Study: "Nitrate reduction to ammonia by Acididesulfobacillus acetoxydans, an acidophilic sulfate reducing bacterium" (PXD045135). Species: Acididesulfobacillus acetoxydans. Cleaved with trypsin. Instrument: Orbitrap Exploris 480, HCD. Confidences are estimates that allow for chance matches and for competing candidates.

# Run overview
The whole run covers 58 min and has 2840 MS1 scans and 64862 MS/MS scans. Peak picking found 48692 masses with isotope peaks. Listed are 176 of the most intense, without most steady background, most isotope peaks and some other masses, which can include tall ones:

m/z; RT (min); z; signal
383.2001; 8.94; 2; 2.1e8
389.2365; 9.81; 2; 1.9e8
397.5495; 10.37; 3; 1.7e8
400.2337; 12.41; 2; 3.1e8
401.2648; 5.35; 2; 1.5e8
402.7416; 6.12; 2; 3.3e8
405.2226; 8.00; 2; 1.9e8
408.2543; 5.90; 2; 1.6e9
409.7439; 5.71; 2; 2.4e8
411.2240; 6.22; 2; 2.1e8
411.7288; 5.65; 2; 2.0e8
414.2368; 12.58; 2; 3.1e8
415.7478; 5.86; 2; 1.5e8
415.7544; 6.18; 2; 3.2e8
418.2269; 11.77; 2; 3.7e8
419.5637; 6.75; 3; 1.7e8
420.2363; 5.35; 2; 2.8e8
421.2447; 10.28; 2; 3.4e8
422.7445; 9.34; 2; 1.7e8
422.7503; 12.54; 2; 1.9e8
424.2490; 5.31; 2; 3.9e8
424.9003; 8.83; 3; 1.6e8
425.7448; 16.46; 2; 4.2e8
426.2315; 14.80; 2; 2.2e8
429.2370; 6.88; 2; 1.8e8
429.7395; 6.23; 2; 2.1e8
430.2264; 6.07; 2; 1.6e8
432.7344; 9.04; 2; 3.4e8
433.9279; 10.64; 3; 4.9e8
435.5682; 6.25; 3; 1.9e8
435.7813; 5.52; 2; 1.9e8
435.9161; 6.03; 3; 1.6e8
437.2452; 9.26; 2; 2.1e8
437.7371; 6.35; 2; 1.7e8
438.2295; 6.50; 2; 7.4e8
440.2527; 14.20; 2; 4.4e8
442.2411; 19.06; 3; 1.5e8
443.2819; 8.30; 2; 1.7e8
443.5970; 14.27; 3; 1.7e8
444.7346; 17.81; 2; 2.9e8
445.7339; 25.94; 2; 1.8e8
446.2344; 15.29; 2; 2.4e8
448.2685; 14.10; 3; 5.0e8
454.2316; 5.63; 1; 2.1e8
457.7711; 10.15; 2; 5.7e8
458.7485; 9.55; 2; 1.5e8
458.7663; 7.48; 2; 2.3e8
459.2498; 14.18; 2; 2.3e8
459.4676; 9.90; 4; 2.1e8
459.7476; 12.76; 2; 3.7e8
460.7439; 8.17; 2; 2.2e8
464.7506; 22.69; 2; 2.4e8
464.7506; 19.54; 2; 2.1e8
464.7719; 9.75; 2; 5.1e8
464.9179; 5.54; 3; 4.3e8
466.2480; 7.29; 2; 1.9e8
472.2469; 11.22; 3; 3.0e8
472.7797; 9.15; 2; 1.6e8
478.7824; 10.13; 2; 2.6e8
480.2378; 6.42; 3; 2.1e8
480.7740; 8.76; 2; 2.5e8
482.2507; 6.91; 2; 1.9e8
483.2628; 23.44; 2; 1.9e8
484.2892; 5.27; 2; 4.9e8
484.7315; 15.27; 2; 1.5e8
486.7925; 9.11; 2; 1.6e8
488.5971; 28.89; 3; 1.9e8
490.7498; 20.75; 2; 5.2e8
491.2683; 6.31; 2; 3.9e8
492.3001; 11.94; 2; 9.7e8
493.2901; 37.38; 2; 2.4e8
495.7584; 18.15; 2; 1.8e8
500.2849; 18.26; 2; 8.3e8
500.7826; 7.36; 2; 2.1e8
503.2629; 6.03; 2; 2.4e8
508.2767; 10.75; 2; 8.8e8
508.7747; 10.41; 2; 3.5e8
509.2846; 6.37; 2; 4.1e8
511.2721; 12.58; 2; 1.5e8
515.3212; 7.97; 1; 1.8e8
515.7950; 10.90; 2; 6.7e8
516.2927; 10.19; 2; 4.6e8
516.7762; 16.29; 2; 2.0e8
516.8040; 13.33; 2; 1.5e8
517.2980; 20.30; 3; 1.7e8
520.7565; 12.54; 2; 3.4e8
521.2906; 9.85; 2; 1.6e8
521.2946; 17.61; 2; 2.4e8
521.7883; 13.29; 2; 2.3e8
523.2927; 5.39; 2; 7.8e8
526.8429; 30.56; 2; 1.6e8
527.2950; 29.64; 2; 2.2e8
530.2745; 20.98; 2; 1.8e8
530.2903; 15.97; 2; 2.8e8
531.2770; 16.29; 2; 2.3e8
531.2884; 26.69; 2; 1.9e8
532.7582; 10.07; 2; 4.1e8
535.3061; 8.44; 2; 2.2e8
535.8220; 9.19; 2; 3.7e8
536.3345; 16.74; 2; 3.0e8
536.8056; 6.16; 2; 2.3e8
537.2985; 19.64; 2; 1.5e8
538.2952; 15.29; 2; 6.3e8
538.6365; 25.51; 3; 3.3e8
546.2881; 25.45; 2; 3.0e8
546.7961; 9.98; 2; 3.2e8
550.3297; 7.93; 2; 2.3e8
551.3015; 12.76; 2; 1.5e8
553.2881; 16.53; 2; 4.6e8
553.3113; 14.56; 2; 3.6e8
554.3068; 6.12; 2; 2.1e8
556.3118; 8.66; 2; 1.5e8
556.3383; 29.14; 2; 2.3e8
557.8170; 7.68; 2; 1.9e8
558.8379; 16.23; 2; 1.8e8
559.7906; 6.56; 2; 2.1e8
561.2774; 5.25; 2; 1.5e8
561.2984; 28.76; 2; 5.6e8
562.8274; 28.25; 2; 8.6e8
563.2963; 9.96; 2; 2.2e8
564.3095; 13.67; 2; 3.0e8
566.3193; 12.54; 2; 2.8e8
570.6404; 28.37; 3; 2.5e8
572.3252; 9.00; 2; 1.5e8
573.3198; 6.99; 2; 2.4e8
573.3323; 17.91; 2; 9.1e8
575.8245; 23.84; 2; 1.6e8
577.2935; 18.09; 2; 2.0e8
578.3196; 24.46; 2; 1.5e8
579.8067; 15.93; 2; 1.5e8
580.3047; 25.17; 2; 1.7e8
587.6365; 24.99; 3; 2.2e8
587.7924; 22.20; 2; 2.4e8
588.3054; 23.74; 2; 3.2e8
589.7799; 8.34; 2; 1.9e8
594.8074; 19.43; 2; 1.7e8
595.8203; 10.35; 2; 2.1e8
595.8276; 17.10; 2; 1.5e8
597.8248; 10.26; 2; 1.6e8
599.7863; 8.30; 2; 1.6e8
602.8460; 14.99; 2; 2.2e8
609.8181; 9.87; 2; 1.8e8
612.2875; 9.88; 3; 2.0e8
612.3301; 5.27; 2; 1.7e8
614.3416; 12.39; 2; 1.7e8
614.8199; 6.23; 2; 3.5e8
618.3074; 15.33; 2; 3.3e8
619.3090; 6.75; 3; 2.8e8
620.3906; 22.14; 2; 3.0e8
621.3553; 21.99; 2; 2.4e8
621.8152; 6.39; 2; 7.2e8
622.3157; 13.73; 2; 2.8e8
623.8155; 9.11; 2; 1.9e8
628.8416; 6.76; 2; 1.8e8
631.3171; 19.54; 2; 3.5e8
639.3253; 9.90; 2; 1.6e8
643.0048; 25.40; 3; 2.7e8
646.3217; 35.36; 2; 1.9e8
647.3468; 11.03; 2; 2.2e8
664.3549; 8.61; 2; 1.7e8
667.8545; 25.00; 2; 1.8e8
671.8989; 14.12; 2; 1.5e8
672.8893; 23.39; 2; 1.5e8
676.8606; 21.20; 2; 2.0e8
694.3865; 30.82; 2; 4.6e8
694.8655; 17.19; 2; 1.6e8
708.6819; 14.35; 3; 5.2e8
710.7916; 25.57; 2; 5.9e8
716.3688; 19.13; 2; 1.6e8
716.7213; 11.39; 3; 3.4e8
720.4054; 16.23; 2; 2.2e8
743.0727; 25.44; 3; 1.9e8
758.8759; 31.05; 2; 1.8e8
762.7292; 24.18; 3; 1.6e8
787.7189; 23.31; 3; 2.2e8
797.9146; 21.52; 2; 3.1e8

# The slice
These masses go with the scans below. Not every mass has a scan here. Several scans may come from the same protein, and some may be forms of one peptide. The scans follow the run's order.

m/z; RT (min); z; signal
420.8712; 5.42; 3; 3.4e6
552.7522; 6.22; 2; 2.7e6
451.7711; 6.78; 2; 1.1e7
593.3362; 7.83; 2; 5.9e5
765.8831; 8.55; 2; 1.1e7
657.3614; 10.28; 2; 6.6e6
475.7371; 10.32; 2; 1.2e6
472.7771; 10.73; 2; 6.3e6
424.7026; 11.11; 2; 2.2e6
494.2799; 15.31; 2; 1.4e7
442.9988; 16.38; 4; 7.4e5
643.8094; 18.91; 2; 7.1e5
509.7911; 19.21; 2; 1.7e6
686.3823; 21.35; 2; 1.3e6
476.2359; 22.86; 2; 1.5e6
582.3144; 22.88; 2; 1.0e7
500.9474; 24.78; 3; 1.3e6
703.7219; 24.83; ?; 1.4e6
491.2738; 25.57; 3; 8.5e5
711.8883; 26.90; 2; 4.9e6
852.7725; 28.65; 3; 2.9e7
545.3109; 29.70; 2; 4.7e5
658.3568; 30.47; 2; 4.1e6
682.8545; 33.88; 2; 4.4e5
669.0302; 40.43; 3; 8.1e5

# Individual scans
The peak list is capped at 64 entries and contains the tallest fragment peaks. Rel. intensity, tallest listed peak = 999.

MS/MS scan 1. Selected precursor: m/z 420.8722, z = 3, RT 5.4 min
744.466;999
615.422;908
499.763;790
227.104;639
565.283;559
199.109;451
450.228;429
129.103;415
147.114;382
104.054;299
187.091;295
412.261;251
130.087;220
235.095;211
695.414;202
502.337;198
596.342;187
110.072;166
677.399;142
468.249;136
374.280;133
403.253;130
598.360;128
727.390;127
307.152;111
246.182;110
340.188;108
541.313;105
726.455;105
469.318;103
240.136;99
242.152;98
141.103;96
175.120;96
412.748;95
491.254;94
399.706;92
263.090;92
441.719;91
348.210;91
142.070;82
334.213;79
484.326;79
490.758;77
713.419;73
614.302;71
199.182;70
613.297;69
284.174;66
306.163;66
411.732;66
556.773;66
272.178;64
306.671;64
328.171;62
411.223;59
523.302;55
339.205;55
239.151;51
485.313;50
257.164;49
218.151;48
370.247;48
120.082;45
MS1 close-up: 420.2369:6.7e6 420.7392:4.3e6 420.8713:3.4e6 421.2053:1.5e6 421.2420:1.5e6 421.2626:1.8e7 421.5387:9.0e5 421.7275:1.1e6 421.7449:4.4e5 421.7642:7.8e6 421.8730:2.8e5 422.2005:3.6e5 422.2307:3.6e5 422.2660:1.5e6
Labelled peaks:
104.054  immonium M
110.072  immonium H
175.120  y1
235.095  a2
263.090  b2
306.671  y5++
399.706  y7++
441.719  y8-NH3++
450.228  y8++
490.758  y9-H2O++
491.254  y9-NH3++
499.763  y9++
556.773  y10-NH3++
565.283  y10++
Top candidate: MMVTGEHSGRR, almost certain, 99%
From: Uncharacterized protein (DEACI_2487, A0A8S0Y3J8)

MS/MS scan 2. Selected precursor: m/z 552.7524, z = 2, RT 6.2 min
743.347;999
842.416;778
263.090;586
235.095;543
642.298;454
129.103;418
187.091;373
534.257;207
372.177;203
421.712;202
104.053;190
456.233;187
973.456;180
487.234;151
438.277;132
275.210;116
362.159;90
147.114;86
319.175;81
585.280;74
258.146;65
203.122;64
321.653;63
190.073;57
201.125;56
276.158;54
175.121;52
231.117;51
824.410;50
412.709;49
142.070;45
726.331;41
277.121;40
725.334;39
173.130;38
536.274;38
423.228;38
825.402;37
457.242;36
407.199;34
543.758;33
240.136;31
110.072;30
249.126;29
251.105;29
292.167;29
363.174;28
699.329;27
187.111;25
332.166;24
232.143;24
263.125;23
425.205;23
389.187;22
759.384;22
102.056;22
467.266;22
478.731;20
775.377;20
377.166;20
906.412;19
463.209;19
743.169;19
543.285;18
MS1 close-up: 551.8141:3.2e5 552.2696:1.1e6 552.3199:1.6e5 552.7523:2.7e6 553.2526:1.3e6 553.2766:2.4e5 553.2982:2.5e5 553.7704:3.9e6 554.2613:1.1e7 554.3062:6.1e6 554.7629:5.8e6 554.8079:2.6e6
Against scan 1, this peptide measures about 156.10 Da lighter. Shared peaks include that scan's b2 and y1. Moved by the same mass, divided by the ion's charge: scan 1's y7++ to 321.653 (y6++ here), y8++ to 372.177 (y7++ here), y9++ to 421.712 (y8++ here), y10++ to 487.234 (y9++ here).
Labelled peaks:
102.056  immonium E
104.053  immonium M
110.072  immonium H
173.130  internal VT-CO
175.121  y1
201.125  internal VT
203.122  internal MV-CO
231.117  internal MV
232.143  y2
235.095  a2
240.136  internal VTG-H2O
258.146  internal VTG
263.090  b2
319.175  y3
321.653  y6++
332.166  internal MVT
362.159  b3
363.174  y7-H2O++
372.177  y7++
389.187  internal MVTG
412.709  y8-H2O++
421.712  y8++
456.233  y4
463.209  b4
487.234  y9++
585.280  y5
642.298  y6
725.334  y7-H2O
726.331  y7-NH3
743.347  y7
824.410  y8-H2O
842.416  y8
973.456  y9
Top candidate: MMVTGEHSGR, almost certain, 99%
From: Uncharacterized protein (DEACI_2487, A0A8S0Y3J8)

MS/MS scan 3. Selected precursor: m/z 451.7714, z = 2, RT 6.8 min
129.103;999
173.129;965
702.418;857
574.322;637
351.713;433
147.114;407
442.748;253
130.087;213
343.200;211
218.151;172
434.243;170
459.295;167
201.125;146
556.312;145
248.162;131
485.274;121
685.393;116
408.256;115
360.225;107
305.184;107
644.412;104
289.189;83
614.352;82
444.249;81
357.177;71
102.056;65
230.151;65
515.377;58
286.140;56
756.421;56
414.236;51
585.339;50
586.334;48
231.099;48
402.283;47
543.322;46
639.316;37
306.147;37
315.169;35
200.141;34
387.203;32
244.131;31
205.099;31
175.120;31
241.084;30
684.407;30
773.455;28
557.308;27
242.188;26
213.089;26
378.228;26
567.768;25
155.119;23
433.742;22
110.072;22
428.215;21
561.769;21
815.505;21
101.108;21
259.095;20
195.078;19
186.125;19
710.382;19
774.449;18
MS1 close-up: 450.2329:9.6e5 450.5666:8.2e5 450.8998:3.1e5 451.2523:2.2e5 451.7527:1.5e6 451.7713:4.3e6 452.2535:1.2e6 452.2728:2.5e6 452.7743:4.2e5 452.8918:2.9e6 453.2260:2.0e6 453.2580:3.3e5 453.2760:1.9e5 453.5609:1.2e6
Labelled peaks:
101.108  immonium K
129.103  y1-H2O
130.087  y1-NH3
147.114  y1
173.129  a2
200.141  y2-H2O
201.125  b2
218.151  y2
230.151  y5++
242.188  internal LK
244.131  internal KD
286.140  internal DVA
289.189  y3
343.200  b7++
351.713  y7++
357.177  internal DVAA
360.225  y4
408.256  y8++
414.236  internal KDVA
444.249  b4
459.295  y5
543.322  b5
556.312  y6-H2O
574.322  y6
614.352  b6
684.407  y7-H2O
685.393  b7
702.418  y7
815.505  y8
Top candidate: SLKDVAAAK, almost certain, 99%
From: Uncharacterized protein (DEACI_2487, A0A8S0Y3J8)

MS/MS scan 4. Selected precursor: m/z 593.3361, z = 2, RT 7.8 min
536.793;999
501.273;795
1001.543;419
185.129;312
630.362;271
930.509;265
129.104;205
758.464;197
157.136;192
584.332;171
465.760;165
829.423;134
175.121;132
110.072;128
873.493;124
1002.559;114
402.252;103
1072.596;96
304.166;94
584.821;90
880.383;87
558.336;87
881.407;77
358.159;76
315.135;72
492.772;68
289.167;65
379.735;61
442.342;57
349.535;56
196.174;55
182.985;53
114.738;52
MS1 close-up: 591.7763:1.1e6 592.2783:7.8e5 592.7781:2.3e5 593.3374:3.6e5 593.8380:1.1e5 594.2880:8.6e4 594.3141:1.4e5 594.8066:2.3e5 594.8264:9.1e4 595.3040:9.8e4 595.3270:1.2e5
Labelled peaks:
157.136  a2
175.121  y1
185.129  b2
289.167  y2
315.135  internal AAGD
379.735  y6++
402.252  y3
465.760  y8++
492.772  y9-NH3++
501.273  y9++
536.793  y10++
584.332  precursor-H2O++
584.821  precursor-NH3++
630.362  y5
758.464  y6
873.493  y7
930.509  y8
1001.543  y9
1072.596  y10
Top candidate: IAAGDKEVINR, almost certain, 99%
From: Nucleotidyltransferase family protein (DEACI_1274, A0A8S0WWZ5)

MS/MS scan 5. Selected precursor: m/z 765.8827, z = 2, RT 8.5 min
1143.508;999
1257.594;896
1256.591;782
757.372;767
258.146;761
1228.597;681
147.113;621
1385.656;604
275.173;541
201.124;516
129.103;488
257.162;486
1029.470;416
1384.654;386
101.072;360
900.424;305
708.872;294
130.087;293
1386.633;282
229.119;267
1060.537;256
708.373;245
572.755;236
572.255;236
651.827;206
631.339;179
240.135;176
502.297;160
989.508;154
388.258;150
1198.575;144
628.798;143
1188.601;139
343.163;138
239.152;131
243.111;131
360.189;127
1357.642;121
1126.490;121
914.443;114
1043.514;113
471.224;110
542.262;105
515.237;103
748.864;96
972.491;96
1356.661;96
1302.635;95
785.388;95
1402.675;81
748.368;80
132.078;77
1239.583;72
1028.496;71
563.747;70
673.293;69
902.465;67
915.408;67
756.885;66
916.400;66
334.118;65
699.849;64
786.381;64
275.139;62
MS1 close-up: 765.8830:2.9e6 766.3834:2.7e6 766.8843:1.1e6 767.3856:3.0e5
Labelled peaks:
101.072  immonium Q
129.103  y1-H2O
130.087  y1-NH3
147.113  y1
201.124  a2
229.119  b2
243.111  internal NQ
257.162  y2-H2O
258.146  y2-NH3
275.173  y2
343.163  b3
388.258  y3
471.224  b4
502.297  y4
515.237  b9++
542.262  b5
563.747  b10-NH3++
572.255  b10++
572.755  b10++ 13C
628.798  b11++
631.339  y5
651.827  y11++
699.849  y12-NH3++
708.373  y12++
708.872  y12++ 13C
756.885  precursor-H2O++
757.372  precursor-NH3++
785.388  b7
900.424  b8
902.465  y7
972.491  y8-NH3
989.508  y8
1029.470  b9
1043.514  y9-NH3
1060.537  y9
1126.490  b10-NH3
1143.508  b10
1188.601  y10
1228.597  a11
1239.583  b11-NH3
1256.591  b11
1257.594  b11 13C
1302.635  y11
1356.661  a12
1384.654  b12
1385.656  b12 13C
Top candidate: DLNQASRDENIQK, almost certain, 99%
From: Lactate utilization protein B (DEACI_1100, A0A8S0XVQ3)

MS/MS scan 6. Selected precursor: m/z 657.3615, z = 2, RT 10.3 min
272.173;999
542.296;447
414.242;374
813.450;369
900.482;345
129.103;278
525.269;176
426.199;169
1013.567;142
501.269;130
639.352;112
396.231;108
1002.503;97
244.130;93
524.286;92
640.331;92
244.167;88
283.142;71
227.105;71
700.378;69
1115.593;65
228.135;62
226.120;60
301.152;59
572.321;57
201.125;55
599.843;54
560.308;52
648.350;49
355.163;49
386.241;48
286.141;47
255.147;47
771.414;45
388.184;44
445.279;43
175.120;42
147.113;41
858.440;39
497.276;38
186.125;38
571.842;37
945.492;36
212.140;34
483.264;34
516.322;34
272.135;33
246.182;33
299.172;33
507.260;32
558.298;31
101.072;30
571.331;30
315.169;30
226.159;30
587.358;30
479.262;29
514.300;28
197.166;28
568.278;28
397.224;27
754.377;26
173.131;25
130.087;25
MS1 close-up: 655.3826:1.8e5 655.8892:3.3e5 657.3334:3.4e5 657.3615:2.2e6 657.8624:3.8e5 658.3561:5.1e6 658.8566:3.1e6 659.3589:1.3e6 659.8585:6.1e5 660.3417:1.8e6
Labelled peaks:
101.072  immonium Q
129.103  y1-H2O
130.087  y1-NH3
147.113  y1
246.182  y2
283.142  b3-H2O
299.172  internal AQV
301.152  b3
386.241  internal GKLS
396.231  b4-H2O
445.279  y4
483.264  b5-H2O
501.269  b5
516.322  y5
568.278  internal PEAAAQ
571.331  y11++
587.358  y6
599.843  y12++
648.350  precursor-H2O++
813.450  y8
900.482  y9
1013.567  y10
Top candidate: DGKLSPEAAAQVK, almost certain, 99%
From: Uncharacterized protein (DEACI_2487, A0A8S0Y3J8)
Probably co-isolated: VTLGSSAQGTPAAR (2+), giving y1 175.120, b2 201.125, y6 572.321, y7 700.378, y8 771.414, y11 1002.503, y12 1115.593

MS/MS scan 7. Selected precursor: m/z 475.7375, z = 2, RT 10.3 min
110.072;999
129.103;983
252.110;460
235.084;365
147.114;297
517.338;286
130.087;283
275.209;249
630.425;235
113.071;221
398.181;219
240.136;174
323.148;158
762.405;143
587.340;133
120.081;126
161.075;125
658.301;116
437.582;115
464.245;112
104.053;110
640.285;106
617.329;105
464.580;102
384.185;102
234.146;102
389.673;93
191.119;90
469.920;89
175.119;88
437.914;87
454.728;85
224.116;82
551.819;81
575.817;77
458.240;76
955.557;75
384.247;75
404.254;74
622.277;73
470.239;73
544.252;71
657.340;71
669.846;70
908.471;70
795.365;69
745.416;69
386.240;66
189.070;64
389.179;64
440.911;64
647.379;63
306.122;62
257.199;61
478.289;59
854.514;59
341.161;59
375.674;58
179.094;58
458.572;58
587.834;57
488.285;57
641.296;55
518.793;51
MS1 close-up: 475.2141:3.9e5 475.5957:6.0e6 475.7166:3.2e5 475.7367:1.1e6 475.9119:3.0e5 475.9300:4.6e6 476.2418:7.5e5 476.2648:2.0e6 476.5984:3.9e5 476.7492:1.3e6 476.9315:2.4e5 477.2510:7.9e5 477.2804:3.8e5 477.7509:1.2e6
Labelled peaks:
104.053  immonium M
129.103  y1-H2O
130.087  y1-NH3
147.114  y1
161.075  a2
189.070  b2
647.379  y7
762.405  y8
Top candidate: GMDSATLAGK, highly likely, 90%
From: Uncharacterized protein (DEACI_2487, A0A8S0Y3J8)
Probably co-isolated: NHAFTSHILEKK (3+), giving b2 252.110, y2 275.209, b3 323.148, y4 517.338, y7 854.514, y8 955.557

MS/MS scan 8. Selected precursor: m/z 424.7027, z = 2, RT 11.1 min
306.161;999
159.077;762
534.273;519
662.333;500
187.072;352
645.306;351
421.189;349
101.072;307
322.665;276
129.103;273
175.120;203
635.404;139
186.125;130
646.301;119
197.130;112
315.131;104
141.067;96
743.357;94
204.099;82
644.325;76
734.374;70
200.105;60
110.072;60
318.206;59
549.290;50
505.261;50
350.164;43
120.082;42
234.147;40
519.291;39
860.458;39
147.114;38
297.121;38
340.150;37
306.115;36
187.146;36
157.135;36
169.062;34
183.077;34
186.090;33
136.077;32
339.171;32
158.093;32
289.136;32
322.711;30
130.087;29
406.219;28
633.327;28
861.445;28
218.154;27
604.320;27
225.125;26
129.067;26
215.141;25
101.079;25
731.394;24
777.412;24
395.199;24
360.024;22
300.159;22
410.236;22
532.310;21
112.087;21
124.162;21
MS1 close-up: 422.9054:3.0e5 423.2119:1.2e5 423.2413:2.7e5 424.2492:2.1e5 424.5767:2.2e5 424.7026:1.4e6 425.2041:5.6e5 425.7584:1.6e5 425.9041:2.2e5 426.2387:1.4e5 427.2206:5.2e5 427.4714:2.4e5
Labelled peaks:
101.072  immonium Q
112.087  immonium R-NH3
158.093  y1-NH3
159.077  a2
169.062  b2-H2O
175.120  y1
187.072  b2
200.105  internal AQ
289.136  y2-NH3
297.121  b3-H2O
306.161  y2
315.131  b3
322.665  y5-H2O++
421.189  y3
534.273  y4
644.325  y5-H2O
645.306  y5-NH3
662.333  y5
Top candidate: DAQLDMR, almost certain, 99%
From: Ribosomal RNA small subunit methyltransferase H (rsmH, A0A8S0XCW9)

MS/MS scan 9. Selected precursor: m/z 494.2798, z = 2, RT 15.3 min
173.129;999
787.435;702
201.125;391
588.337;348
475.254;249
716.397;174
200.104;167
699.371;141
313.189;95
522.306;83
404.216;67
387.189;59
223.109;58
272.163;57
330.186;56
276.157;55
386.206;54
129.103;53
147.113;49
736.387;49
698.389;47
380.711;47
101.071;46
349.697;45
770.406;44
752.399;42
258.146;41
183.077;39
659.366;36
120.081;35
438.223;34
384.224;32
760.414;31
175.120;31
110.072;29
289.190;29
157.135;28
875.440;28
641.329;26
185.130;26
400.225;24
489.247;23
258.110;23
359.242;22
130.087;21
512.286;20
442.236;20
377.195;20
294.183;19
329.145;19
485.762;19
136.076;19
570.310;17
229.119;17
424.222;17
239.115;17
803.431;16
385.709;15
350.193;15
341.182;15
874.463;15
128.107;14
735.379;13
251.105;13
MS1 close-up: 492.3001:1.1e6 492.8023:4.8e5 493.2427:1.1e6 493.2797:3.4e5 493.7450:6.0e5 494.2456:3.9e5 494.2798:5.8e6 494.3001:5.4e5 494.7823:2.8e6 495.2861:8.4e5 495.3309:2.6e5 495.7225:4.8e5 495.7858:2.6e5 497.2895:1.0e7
Labelled peaks:
101.071  immonium Q
129.103  y1-H2O
130.087  y1-NH3
147.113  y1
157.135  internal LA-CO
173.129  a2
185.130  internal LA
200.104  internal AQ
201.125  b2
258.110  internal QE
258.146  y2-H2O
272.163  b3
276.157  y2
313.189  internal LAQ
329.145  internal AQE
349.697  y6-H2O++
350.193  y6-NH3++
384.224  internal AQLA
385.709  y7-NH3++
386.206  y3-H2O
387.189  y3-NH3
400.225  b4
404.216  y3
475.254  y4
485.762  precursor-NH3++
588.337  y5
698.389  y6-H2O
699.371  y6-NH3
716.397  y6
770.406  y7-NH3
787.435  y7
Top candidate: SLAQLAQEK, almost certain, 99%
From: Uncharacterized protein (DEACI_2487, A0A8S0Y3J8)

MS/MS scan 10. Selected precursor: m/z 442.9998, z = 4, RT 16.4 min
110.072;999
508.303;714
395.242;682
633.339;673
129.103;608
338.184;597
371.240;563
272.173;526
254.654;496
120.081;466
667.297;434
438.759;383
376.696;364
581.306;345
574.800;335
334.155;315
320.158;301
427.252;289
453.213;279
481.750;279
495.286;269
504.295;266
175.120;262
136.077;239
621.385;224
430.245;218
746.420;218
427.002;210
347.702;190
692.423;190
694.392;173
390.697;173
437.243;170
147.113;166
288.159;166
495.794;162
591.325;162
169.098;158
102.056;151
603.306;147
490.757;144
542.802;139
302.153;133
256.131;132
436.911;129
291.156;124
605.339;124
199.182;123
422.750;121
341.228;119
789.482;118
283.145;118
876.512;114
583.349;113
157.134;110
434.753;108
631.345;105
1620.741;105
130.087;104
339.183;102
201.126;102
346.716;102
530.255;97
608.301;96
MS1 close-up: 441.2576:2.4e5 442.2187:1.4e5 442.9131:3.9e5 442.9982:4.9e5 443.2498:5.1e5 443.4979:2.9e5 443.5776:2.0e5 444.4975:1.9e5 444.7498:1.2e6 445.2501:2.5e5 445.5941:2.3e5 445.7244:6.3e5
Labelled peaks:
102.056  a1
110.072  immonium H
169.098  internal PA
175.120  y1
201.126  internal LS
254.654  y4++
256.131  internal SPA
272.173  y2
334.155  b5++
346.716  y6++
371.240  y3
390.697  b6++
395.242  y7++
427.002  precursor-CH4SO++++
427.252  precursor-CH4SO++++ 13C
430.245  y8-NH3++
438.759  y8++
481.750  b8-H2O++
490.757  b8++
495.286  y13+++
508.303  y4
574.800  b10++
603.306  b5-CH4SO
621.385  y5
631.345  b11++
667.297  b5
692.423  y6
789.482  y7
876.512  y8
Top candidate: ERPM[Oxidation]HILSPAIHVPR, almost certain, 99%
From: Lactate utilization protein B (DEACI_1100, A0A8S0XVQ3)
Probably co-isolated: RLAYEIKDYR (3+), giving y2 338.184, y3 453.213, b4 504.295, y4 581.306, b5 633.339, y5 694.392, b6 746.420

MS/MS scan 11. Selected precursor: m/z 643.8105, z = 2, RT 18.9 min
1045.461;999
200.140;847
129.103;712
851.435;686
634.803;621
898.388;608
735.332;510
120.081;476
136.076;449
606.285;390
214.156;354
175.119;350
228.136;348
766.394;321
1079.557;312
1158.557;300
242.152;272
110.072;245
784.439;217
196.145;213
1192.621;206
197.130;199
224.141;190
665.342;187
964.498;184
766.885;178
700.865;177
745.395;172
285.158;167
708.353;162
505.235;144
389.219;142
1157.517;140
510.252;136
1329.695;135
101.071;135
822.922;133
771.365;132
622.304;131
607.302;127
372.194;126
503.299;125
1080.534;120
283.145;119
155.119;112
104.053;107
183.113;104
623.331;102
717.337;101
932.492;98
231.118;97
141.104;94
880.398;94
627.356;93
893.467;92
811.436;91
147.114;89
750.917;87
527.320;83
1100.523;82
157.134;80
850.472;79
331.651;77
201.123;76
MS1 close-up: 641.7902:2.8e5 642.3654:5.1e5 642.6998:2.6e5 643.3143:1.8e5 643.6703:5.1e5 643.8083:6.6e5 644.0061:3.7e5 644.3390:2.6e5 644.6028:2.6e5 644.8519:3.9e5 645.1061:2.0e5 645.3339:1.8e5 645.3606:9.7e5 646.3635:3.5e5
Labelled peaks:
101.071  a1
120.081  immonium F
136.076  immonium Y
175.119  y1
214.156  a2
224.141  b2-H2O
242.152  b2
372.194  b3-NH3
389.219  b3
505.235  y4
606.285  y5
634.803  precursor-H2O++
735.332  y6
898.388  y7
1045.461  y8
1158.557  y9
Top candidate: QLFYETESNR, almost certain, 99%
From: Nucleotidyltransferase family protein (DEACI_1274, A0A8S0WWZ5)
Probably co-isolated: NIGIMAHIDAGKTTTTER (3+), giving b2 228.136, b3 285.158, y5 607.302, y6 708.353, y8 893.467, y11 1192.621

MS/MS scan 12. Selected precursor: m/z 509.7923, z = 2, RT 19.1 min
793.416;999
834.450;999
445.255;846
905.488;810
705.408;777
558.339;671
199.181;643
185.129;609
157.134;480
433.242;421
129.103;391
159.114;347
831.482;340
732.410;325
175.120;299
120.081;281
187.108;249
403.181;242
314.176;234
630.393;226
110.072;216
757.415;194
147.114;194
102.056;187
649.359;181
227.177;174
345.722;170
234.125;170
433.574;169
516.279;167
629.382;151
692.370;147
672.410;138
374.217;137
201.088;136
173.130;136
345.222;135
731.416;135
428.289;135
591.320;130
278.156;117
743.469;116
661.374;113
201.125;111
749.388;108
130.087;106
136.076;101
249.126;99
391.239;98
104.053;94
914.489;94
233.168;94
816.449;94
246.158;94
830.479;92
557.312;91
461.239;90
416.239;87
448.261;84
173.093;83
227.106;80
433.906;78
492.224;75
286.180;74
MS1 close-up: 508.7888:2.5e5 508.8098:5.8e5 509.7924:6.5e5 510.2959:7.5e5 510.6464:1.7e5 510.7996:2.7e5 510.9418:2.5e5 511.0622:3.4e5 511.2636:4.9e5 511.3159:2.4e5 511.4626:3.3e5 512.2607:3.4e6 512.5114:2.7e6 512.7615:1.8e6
Labelled peaks:
102.056  immonium E
120.081  immonium F
157.134  a2
173.093  internal AE-CO
175.120  y1
185.129  b2
201.088  internal AE
246.158  y2
286.180  a3
314.176  b3
374.217  y3
445.255  y4
461.239  b4
558.339  y5
705.408  y6
816.449  y7-H2O
834.450  y7
905.488  y8
Top candidate: IAEFIAQAR, almost certain, 99%
From: Ribosomal RNA small subunit methyltransferase H (rsmH, A0A8S0XCW9)
Probably co-isolated: IITTEAIMK (2+), giving y1 147.114, b2 227.177, y2 278.156, y3 391.239, y5 591.320, y6 692.370, y7 793.416

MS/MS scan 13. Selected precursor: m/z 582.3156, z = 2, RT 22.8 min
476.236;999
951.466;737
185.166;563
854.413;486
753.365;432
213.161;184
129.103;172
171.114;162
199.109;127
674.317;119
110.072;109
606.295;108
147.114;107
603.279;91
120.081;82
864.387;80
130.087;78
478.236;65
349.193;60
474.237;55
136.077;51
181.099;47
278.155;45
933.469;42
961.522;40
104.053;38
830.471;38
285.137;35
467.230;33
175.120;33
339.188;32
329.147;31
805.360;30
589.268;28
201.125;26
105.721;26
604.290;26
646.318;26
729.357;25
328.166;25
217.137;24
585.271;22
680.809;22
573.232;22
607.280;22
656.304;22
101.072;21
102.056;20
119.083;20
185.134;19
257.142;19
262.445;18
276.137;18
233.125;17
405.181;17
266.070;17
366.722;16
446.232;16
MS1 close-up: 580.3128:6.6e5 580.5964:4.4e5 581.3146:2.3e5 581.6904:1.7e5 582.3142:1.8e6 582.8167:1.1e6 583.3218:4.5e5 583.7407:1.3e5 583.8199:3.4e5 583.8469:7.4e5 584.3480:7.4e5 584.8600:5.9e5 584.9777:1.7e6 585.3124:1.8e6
Labelled peaks:
101.072  immonium Q
102.056  immonium E
104.053  immonium M
120.081  immonium F
129.103  y1-H2O
130.087  y1-NH3
147.114  y1
171.114  internal PT-CO
181.099  internal PT-H2O
185.166  a2
199.109  internal PT
213.161  b2
276.137  internal FQ
278.155  y2
329.147  internal QEA
349.193  y3
405.181  internal FQE
467.230  y8-H2O++
474.237  internal PTFQ
476.236  y8++
478.236  y4
589.268  y5-NH3
603.279  internal PTFQE
606.295  y5
674.317  internal PTFQEA
753.365  y6
854.413  y7
951.466  y8
Top candidate: IVPTFQEAMK, almost certain, 99%
From: Lactate utilization protein B (DEACI_1100, A0A8S0XVQ3)

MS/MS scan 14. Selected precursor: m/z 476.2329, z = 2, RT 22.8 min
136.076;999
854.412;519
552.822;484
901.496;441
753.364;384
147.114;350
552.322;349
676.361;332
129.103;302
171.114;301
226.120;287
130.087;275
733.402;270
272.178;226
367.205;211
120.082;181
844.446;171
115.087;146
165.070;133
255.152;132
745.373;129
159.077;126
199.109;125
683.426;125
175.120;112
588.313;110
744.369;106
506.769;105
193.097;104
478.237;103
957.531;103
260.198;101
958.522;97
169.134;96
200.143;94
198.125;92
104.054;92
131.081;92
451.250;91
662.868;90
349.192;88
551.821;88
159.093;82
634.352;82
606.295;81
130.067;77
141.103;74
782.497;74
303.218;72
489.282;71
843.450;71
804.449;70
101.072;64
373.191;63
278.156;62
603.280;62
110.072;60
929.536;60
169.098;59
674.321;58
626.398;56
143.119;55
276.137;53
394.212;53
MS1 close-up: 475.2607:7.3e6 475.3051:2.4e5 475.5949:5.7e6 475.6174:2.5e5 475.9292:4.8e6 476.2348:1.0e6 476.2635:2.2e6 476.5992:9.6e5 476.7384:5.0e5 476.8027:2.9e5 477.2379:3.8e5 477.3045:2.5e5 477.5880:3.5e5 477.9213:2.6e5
Compared with scan 13, the neutral mass is about 212.17 Da lighter. The two peak together, so the shorter may have broken off the longer in the ion source. Shared peaks include scan 13's y1, y2, y3, y4, y5, y6 and y7.
Labelled peaks:
101.072  immonium Q
104.054  immonium M
120.082  immonium F
129.103  y1-H2O
130.087  y1-NH3
147.114  y1
171.114  a2
199.109  b2
278.156  y2
349.192  y3
478.237  y4
603.280  b5
606.295  y5
674.321  b6
753.364  y6
854.412  y7
Top candidate: PTFQEAMK, highly likely, 90%
From: Lactate utilization protein B (DEACI_1100, A0A8S0XVQ3)

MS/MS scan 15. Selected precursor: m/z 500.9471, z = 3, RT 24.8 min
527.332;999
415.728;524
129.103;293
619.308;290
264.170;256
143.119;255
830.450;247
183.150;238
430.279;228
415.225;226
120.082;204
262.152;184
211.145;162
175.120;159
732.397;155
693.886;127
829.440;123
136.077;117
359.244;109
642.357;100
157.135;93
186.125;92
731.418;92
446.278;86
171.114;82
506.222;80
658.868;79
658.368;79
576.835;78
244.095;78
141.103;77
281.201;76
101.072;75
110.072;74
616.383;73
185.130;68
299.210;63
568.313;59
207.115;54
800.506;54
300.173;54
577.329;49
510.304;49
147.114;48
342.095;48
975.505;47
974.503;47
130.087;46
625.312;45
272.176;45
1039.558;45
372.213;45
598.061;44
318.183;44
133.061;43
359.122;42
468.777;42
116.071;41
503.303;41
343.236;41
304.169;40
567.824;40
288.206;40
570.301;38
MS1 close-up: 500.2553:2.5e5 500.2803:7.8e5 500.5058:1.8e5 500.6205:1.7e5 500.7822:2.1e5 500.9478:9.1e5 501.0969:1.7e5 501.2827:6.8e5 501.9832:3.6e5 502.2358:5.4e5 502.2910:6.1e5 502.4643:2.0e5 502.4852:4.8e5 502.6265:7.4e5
Labelled peaks:
101.072  immonium Q
120.082  immonium F
141.103  b3-H2O++
175.120  y1
186.125  b2
264.170  y5++
281.201  b3-H2O
288.206  y2
299.210  b3
318.183  internal LFG
359.122  internal DQD
359.244  y3
430.279  y4
446.278  b4
503.303  b5
510.304  y5-NH3
527.332  y5
616.383  b6
642.357  y6
658.368  y12++
658.868  y12++ 13C
731.418  b7
974.503  b9
975.505  b9 13C
Top candidate: GKLFGLDQDPAAIR, almost certain, 99%
From: Ribosomal RNA small subunit methyltransferase H (rsmH, A0A8S0XCW9)

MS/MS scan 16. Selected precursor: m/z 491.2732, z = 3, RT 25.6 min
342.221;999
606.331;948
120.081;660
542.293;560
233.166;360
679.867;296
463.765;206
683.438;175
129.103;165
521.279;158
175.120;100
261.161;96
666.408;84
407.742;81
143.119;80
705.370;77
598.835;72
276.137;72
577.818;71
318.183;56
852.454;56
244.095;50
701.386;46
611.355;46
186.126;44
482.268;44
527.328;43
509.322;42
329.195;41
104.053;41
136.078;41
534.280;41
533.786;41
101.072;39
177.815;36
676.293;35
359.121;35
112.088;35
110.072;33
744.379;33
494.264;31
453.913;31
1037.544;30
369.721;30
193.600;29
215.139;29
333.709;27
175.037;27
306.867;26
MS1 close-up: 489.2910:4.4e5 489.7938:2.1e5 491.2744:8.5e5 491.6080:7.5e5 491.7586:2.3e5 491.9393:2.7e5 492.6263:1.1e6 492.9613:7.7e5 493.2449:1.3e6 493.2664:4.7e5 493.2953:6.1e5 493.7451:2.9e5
Labelled peaks:
101.072  immonium Q
112.088  immonium R-NH3
120.081  immonium F
175.120  y1
233.166  a2
244.095  internal DQ
261.161  b2
318.183  b3
333.709  y6-NH3++
342.221  y6++
359.121  internal DQD
463.765  y8++
509.322  internal PAAIR
521.279  y9++
577.818  y10++
606.331  y11++
666.408  y6-NH3
679.867  y12++
683.438  y6
Top candidate: LFGLDQDPAAIRR, almost certain, 99%
From: Ribosomal RNA small subunit methyltransferase H (rsmH, A0A8S0XCW9)

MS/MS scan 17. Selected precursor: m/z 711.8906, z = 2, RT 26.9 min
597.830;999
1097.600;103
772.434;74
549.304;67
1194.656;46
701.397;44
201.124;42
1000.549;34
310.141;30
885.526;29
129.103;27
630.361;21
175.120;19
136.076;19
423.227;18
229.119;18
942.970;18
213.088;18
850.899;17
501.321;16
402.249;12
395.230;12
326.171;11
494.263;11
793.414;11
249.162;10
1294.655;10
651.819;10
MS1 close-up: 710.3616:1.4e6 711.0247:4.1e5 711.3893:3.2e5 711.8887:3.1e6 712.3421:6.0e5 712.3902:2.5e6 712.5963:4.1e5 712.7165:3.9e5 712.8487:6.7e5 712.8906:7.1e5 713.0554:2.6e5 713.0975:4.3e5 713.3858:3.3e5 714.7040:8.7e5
Labelled peaks:
175.120  y1
201.124  a2
213.088  internal PD
229.119  b2
310.141  internal PPD
326.171  b3
395.230  a4
402.249  y4
423.227  b4
494.263  internal PPDIA
501.321  y5
549.304  y11++
597.830  y12++
630.361  y6
701.397  y7
772.434  y8
793.414  b8
885.526  y9
1000.549  y10
1097.600  y11
1194.656  y12
Top candidate: EVPPDIAAEVGAVR, almost certain, 99%
From: Lactate utilization protein B (DEACI_1100, A0A8S0XVQ3)

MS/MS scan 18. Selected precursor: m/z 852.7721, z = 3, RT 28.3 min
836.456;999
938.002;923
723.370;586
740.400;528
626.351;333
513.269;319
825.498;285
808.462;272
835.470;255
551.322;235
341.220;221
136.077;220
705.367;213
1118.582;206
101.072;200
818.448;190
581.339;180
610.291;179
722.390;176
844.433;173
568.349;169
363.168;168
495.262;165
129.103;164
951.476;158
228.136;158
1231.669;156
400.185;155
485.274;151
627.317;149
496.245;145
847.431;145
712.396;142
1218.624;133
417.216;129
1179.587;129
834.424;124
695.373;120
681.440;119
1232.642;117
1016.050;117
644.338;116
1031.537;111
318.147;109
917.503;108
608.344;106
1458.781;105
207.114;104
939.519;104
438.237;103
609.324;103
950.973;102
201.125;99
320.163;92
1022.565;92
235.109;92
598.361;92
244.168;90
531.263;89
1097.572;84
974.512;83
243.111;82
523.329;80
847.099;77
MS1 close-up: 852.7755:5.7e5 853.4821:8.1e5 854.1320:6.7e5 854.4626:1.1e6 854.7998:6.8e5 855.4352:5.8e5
Labelled peaks:
101.072  immonium Q
129.103  y1-H2O
136.077  immonium Y
207.114  a2
235.109  b2
318.147  internal PGY
320.163  internal YGV
341.220  internal NII
363.168  b3
417.216  internal YGVP
847.099  precursor-NH3+++
847.431  precursor-NH3+++ 13C
938.002  y18++
974.512  y9
1016.050  y20++
1031.537  y10
1097.572  y21++
1118.582  y11
1231.669  y12
1458.781  y14
Top candidate: YAQYGVPGYVNIISGPSKTGDIEK, highly likely, 90%
From: Lactate utilization protein B (DEACI_1100, A0A8S0XVQ3)

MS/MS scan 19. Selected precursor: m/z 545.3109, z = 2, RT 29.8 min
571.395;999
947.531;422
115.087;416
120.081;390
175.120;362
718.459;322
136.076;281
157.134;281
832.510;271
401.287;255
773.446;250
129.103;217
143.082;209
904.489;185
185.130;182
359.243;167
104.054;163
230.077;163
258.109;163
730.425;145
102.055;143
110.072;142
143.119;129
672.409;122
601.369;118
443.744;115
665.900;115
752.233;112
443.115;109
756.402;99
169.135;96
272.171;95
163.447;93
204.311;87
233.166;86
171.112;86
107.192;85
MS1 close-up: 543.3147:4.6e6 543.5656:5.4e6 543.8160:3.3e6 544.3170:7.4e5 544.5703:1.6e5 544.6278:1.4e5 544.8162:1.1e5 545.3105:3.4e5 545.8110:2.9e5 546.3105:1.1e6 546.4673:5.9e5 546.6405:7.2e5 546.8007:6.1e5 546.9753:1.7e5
Labelled peaks:
115.087  a2
120.081  immonium F
143.082  b2
143.119  internal GI-CO
171.112  internal GI
175.120  y1
230.077  internal DN
258.109  b3
401.287  y3
571.395  y5
718.459  y6
832.510  y7
947.531  y8
Top candidate: AADNFGILLR, almost certain, 99%
From: Nucleotidyltransferase family protein (DEACI_1274, A0A8S0WWZ5)

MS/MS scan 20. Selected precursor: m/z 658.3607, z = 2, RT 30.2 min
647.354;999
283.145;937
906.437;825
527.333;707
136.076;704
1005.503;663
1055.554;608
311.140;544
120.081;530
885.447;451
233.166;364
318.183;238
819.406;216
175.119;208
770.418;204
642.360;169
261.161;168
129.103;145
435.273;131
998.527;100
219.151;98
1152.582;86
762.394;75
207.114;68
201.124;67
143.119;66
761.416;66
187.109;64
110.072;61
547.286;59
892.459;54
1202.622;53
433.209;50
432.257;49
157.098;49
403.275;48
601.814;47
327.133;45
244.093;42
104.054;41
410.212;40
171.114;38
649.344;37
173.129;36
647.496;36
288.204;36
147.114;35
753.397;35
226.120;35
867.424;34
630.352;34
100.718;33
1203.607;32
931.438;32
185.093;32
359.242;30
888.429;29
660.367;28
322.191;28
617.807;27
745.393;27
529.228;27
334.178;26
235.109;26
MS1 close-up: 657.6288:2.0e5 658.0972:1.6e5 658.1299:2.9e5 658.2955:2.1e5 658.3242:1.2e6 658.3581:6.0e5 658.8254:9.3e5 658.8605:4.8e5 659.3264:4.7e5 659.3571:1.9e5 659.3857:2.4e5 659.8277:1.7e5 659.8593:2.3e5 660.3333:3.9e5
Against scan 16, this peptide measures about 156.09 Da lighter. The peaks in common include that scan's b2, b3 and y1. Shifted by that mass, divided by the ion's charge: scan 16's y12++ to 601.814 (y11++ here).
Labelled peaks:
120.081  immonium F
175.119  y1
233.166  a2
261.161  b2
288.204  y2
318.183  b3
359.242  y3
433.209  internal FGLD
527.333  y5
601.814  y11++
642.360  y6
753.397  y7-NH3
770.418  y7
885.447  y8
998.527  y9
1055.554  y10
1202.622  y11
Top candidate: LFGLDQDPAAIR, almost certain, 99%
From: Ribosomal RNA small subunit methyltransferase H (rsmH, A0A8S0XCW9)
Probably co-isolated: YFVSGDPDLFR (2+), giving b2 311.140, y2 322.191, b3 410.212, y3 435.273, y5 647.354, y7 819.406, y8 906.437, y9 1005.503

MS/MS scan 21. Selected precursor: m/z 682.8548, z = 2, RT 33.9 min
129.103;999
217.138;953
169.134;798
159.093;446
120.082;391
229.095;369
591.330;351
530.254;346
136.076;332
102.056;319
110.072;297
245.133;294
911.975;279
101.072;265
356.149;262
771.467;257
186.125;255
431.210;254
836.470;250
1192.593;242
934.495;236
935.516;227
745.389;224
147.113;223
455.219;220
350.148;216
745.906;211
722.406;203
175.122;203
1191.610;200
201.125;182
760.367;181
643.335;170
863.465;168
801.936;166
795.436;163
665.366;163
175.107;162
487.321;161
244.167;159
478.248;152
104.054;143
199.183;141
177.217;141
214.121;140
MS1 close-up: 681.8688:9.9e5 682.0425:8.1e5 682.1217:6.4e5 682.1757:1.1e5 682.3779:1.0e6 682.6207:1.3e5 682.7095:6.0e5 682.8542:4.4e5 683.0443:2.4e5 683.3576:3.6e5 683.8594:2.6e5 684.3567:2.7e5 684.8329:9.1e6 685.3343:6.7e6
Labelled peaks:
102.056  immonium E
104.054  immonium M
136.076  immonium Y
159.093  immonium W
175.107  y2
217.138  a2
245.133  b2
356.149  internal PEE
431.210  b3
455.219  internal PEEV
478.248  internal WYK
530.254  y5
591.330  internal WYKL
643.335  y6
934.495  y8
Top candidate: LMWYKLPEEVG, almost certain, 98%
From: Nucleotidyltransferase family protein (DEACI_1274, A0A8S0WWZ5)

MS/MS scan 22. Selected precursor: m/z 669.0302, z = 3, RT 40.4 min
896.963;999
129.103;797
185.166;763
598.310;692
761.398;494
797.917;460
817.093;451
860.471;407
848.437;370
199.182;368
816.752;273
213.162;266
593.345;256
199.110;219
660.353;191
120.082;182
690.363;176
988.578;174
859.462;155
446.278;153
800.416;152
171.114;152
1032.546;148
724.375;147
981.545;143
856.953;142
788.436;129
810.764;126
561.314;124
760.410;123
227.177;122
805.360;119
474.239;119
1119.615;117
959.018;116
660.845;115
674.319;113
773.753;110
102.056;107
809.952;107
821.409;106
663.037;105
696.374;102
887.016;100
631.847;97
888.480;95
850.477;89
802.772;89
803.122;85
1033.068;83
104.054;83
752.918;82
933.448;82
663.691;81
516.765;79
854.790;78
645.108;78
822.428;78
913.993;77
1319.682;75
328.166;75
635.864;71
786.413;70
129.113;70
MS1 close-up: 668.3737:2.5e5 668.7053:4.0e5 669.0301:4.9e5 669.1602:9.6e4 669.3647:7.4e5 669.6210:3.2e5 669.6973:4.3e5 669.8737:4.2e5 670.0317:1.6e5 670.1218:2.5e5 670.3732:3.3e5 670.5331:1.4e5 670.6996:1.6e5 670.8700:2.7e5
Against scan 13, this peptide measures about 841.45 Da heavier. Shared peaks include that scan's b2. Moved by the same mass, divided by the ion's charge: scan 13's y1 to 988.578 (y8 here), y2 to 1119.615 (y9 here), y4 to 1319.682 (y11 here), y8++ to 896.963 (y15++ here).
Labelled peaks:
102.056  immonium E
104.054  immonium M
120.082  immonium F
129.113  immonium R
185.166  a2
213.162  b2
474.239  internal PTFQ
561.314  y4
598.310  y15+++
660.353  y11++
663.037  precursor-H2O+++
674.319  internal PTFQEA
690.363  y5
724.375  y12++
761.398  y6
797.917  y13++
848.437  y14++
860.471  y7
896.963  y15++
988.578  y8
1119.615  y9
1319.682  y11
Top candidate: IVPTFQEAMKVAEVTWR, almost certain, 99%
From: Lactate utilization protein B (DEACI_1100, A0A8S0XVQ3)

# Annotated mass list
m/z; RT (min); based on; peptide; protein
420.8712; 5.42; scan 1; MMVTGEHSGRR; Uncharacterized protein (A0A8S0Y3J8)
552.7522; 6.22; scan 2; MMVTGEHSGR; Uncharacterized protein (A0A8S0Y3J8)
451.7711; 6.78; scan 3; SLKDVAAAK; Uncharacterized protein (A0A8S0Y3J8)
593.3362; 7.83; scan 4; IAAGDKEVINR; Nucleotidyltransferase family protein (A0A8S0WWZ5)
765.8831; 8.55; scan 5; DLNQASRDENIQK; Lactate utilization protein B (A0A8S0XVQ3)
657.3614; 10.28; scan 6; DGKLSPEAAAQVK; Uncharacterized protein (A0A8S0Y3J8)
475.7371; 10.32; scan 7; GMDSATLAGK; Uncharacterized protein (A0A8S0Y3J8)
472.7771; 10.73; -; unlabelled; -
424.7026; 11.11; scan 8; DAQLDMR; rsmH
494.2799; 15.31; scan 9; SLAQLAQEK; Uncharacterized protein (A0A8S0Y3J8)
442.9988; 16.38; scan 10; ERPM[Oxidation]HILSPAIHVPR; Lactate utilization protein B (A0A8S0XVQ3)
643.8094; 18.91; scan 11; QLFYETESNR; Nucleotidyltransferase family protein (A0A8S0WWZ5)
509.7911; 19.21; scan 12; IAEFIAQAR; rsmH
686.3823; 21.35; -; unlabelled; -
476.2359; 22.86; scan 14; PTFQEAMK; Lactate utilization protein B (A0A8S0XVQ3)
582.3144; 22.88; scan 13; IVPTFQEAMK; Lactate utilization protein B (A0A8S0XVQ3)
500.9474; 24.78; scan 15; GKLFGLDQDPAAIR; rsmH
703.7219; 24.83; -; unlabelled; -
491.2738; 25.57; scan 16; LFGLDQDPAAIRR; rsmH
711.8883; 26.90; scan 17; EVPPDIAAEVGAVR; Lactate utilization protein B (A0A8S0XVQ3)
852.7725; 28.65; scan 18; YAQYGVPGYVNIISGPSKTGDIEK; Lactate utilization protein B (A0A8S0XVQ3)
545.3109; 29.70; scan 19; AADNFGILLR; Nucleotidyltransferase family protein (A0A8S0WWZ5)
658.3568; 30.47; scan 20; LFGLDQDPAAIR; rsmH
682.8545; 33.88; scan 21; LMWYKLPEEVG; Nucleotidyltransferase family protein (A0A8S0WWZ5)
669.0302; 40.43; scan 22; IVPTFQEAMKVAEVTWR; Lactate utilization protein B (A0A8S0XVQ3)

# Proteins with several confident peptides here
- Scans 1, 2, 3, 6, 7 and 9: 6 peptides of Uncharacterized protein (DEACI_2487, A0A8S0Y3J8). These scans cover residues 87-105, 198-206, 231-243 and 252-262 of its 264 residues.
- Scans 4, 11, 19 and 21: 4 peptides of Nucleotidyltransferase family protein (DEACI_1274, A0A8S0WWZ5). These scans cover residues 21-30, 92-101, 161-171 and 242-252 of its 252 residues.
- Scans 5, 10, 13, 14, 17, 18 and 22: 7 peptides of Lactate utilization protein B (DEACI_1100, A0A8S0XVQ3). These scans cover residues 15-27, 148-162, 176-189 and 244-284 of its 424 residues.
- Scans 8, 12, 15, 16 and 20: 5 peptides of Ribosomal RNA small subunit methyltransferase H (rsmH, A0A8S0XCW9). These scans cover residues 112-126, 185-191 and 228-236 of its 384 residues.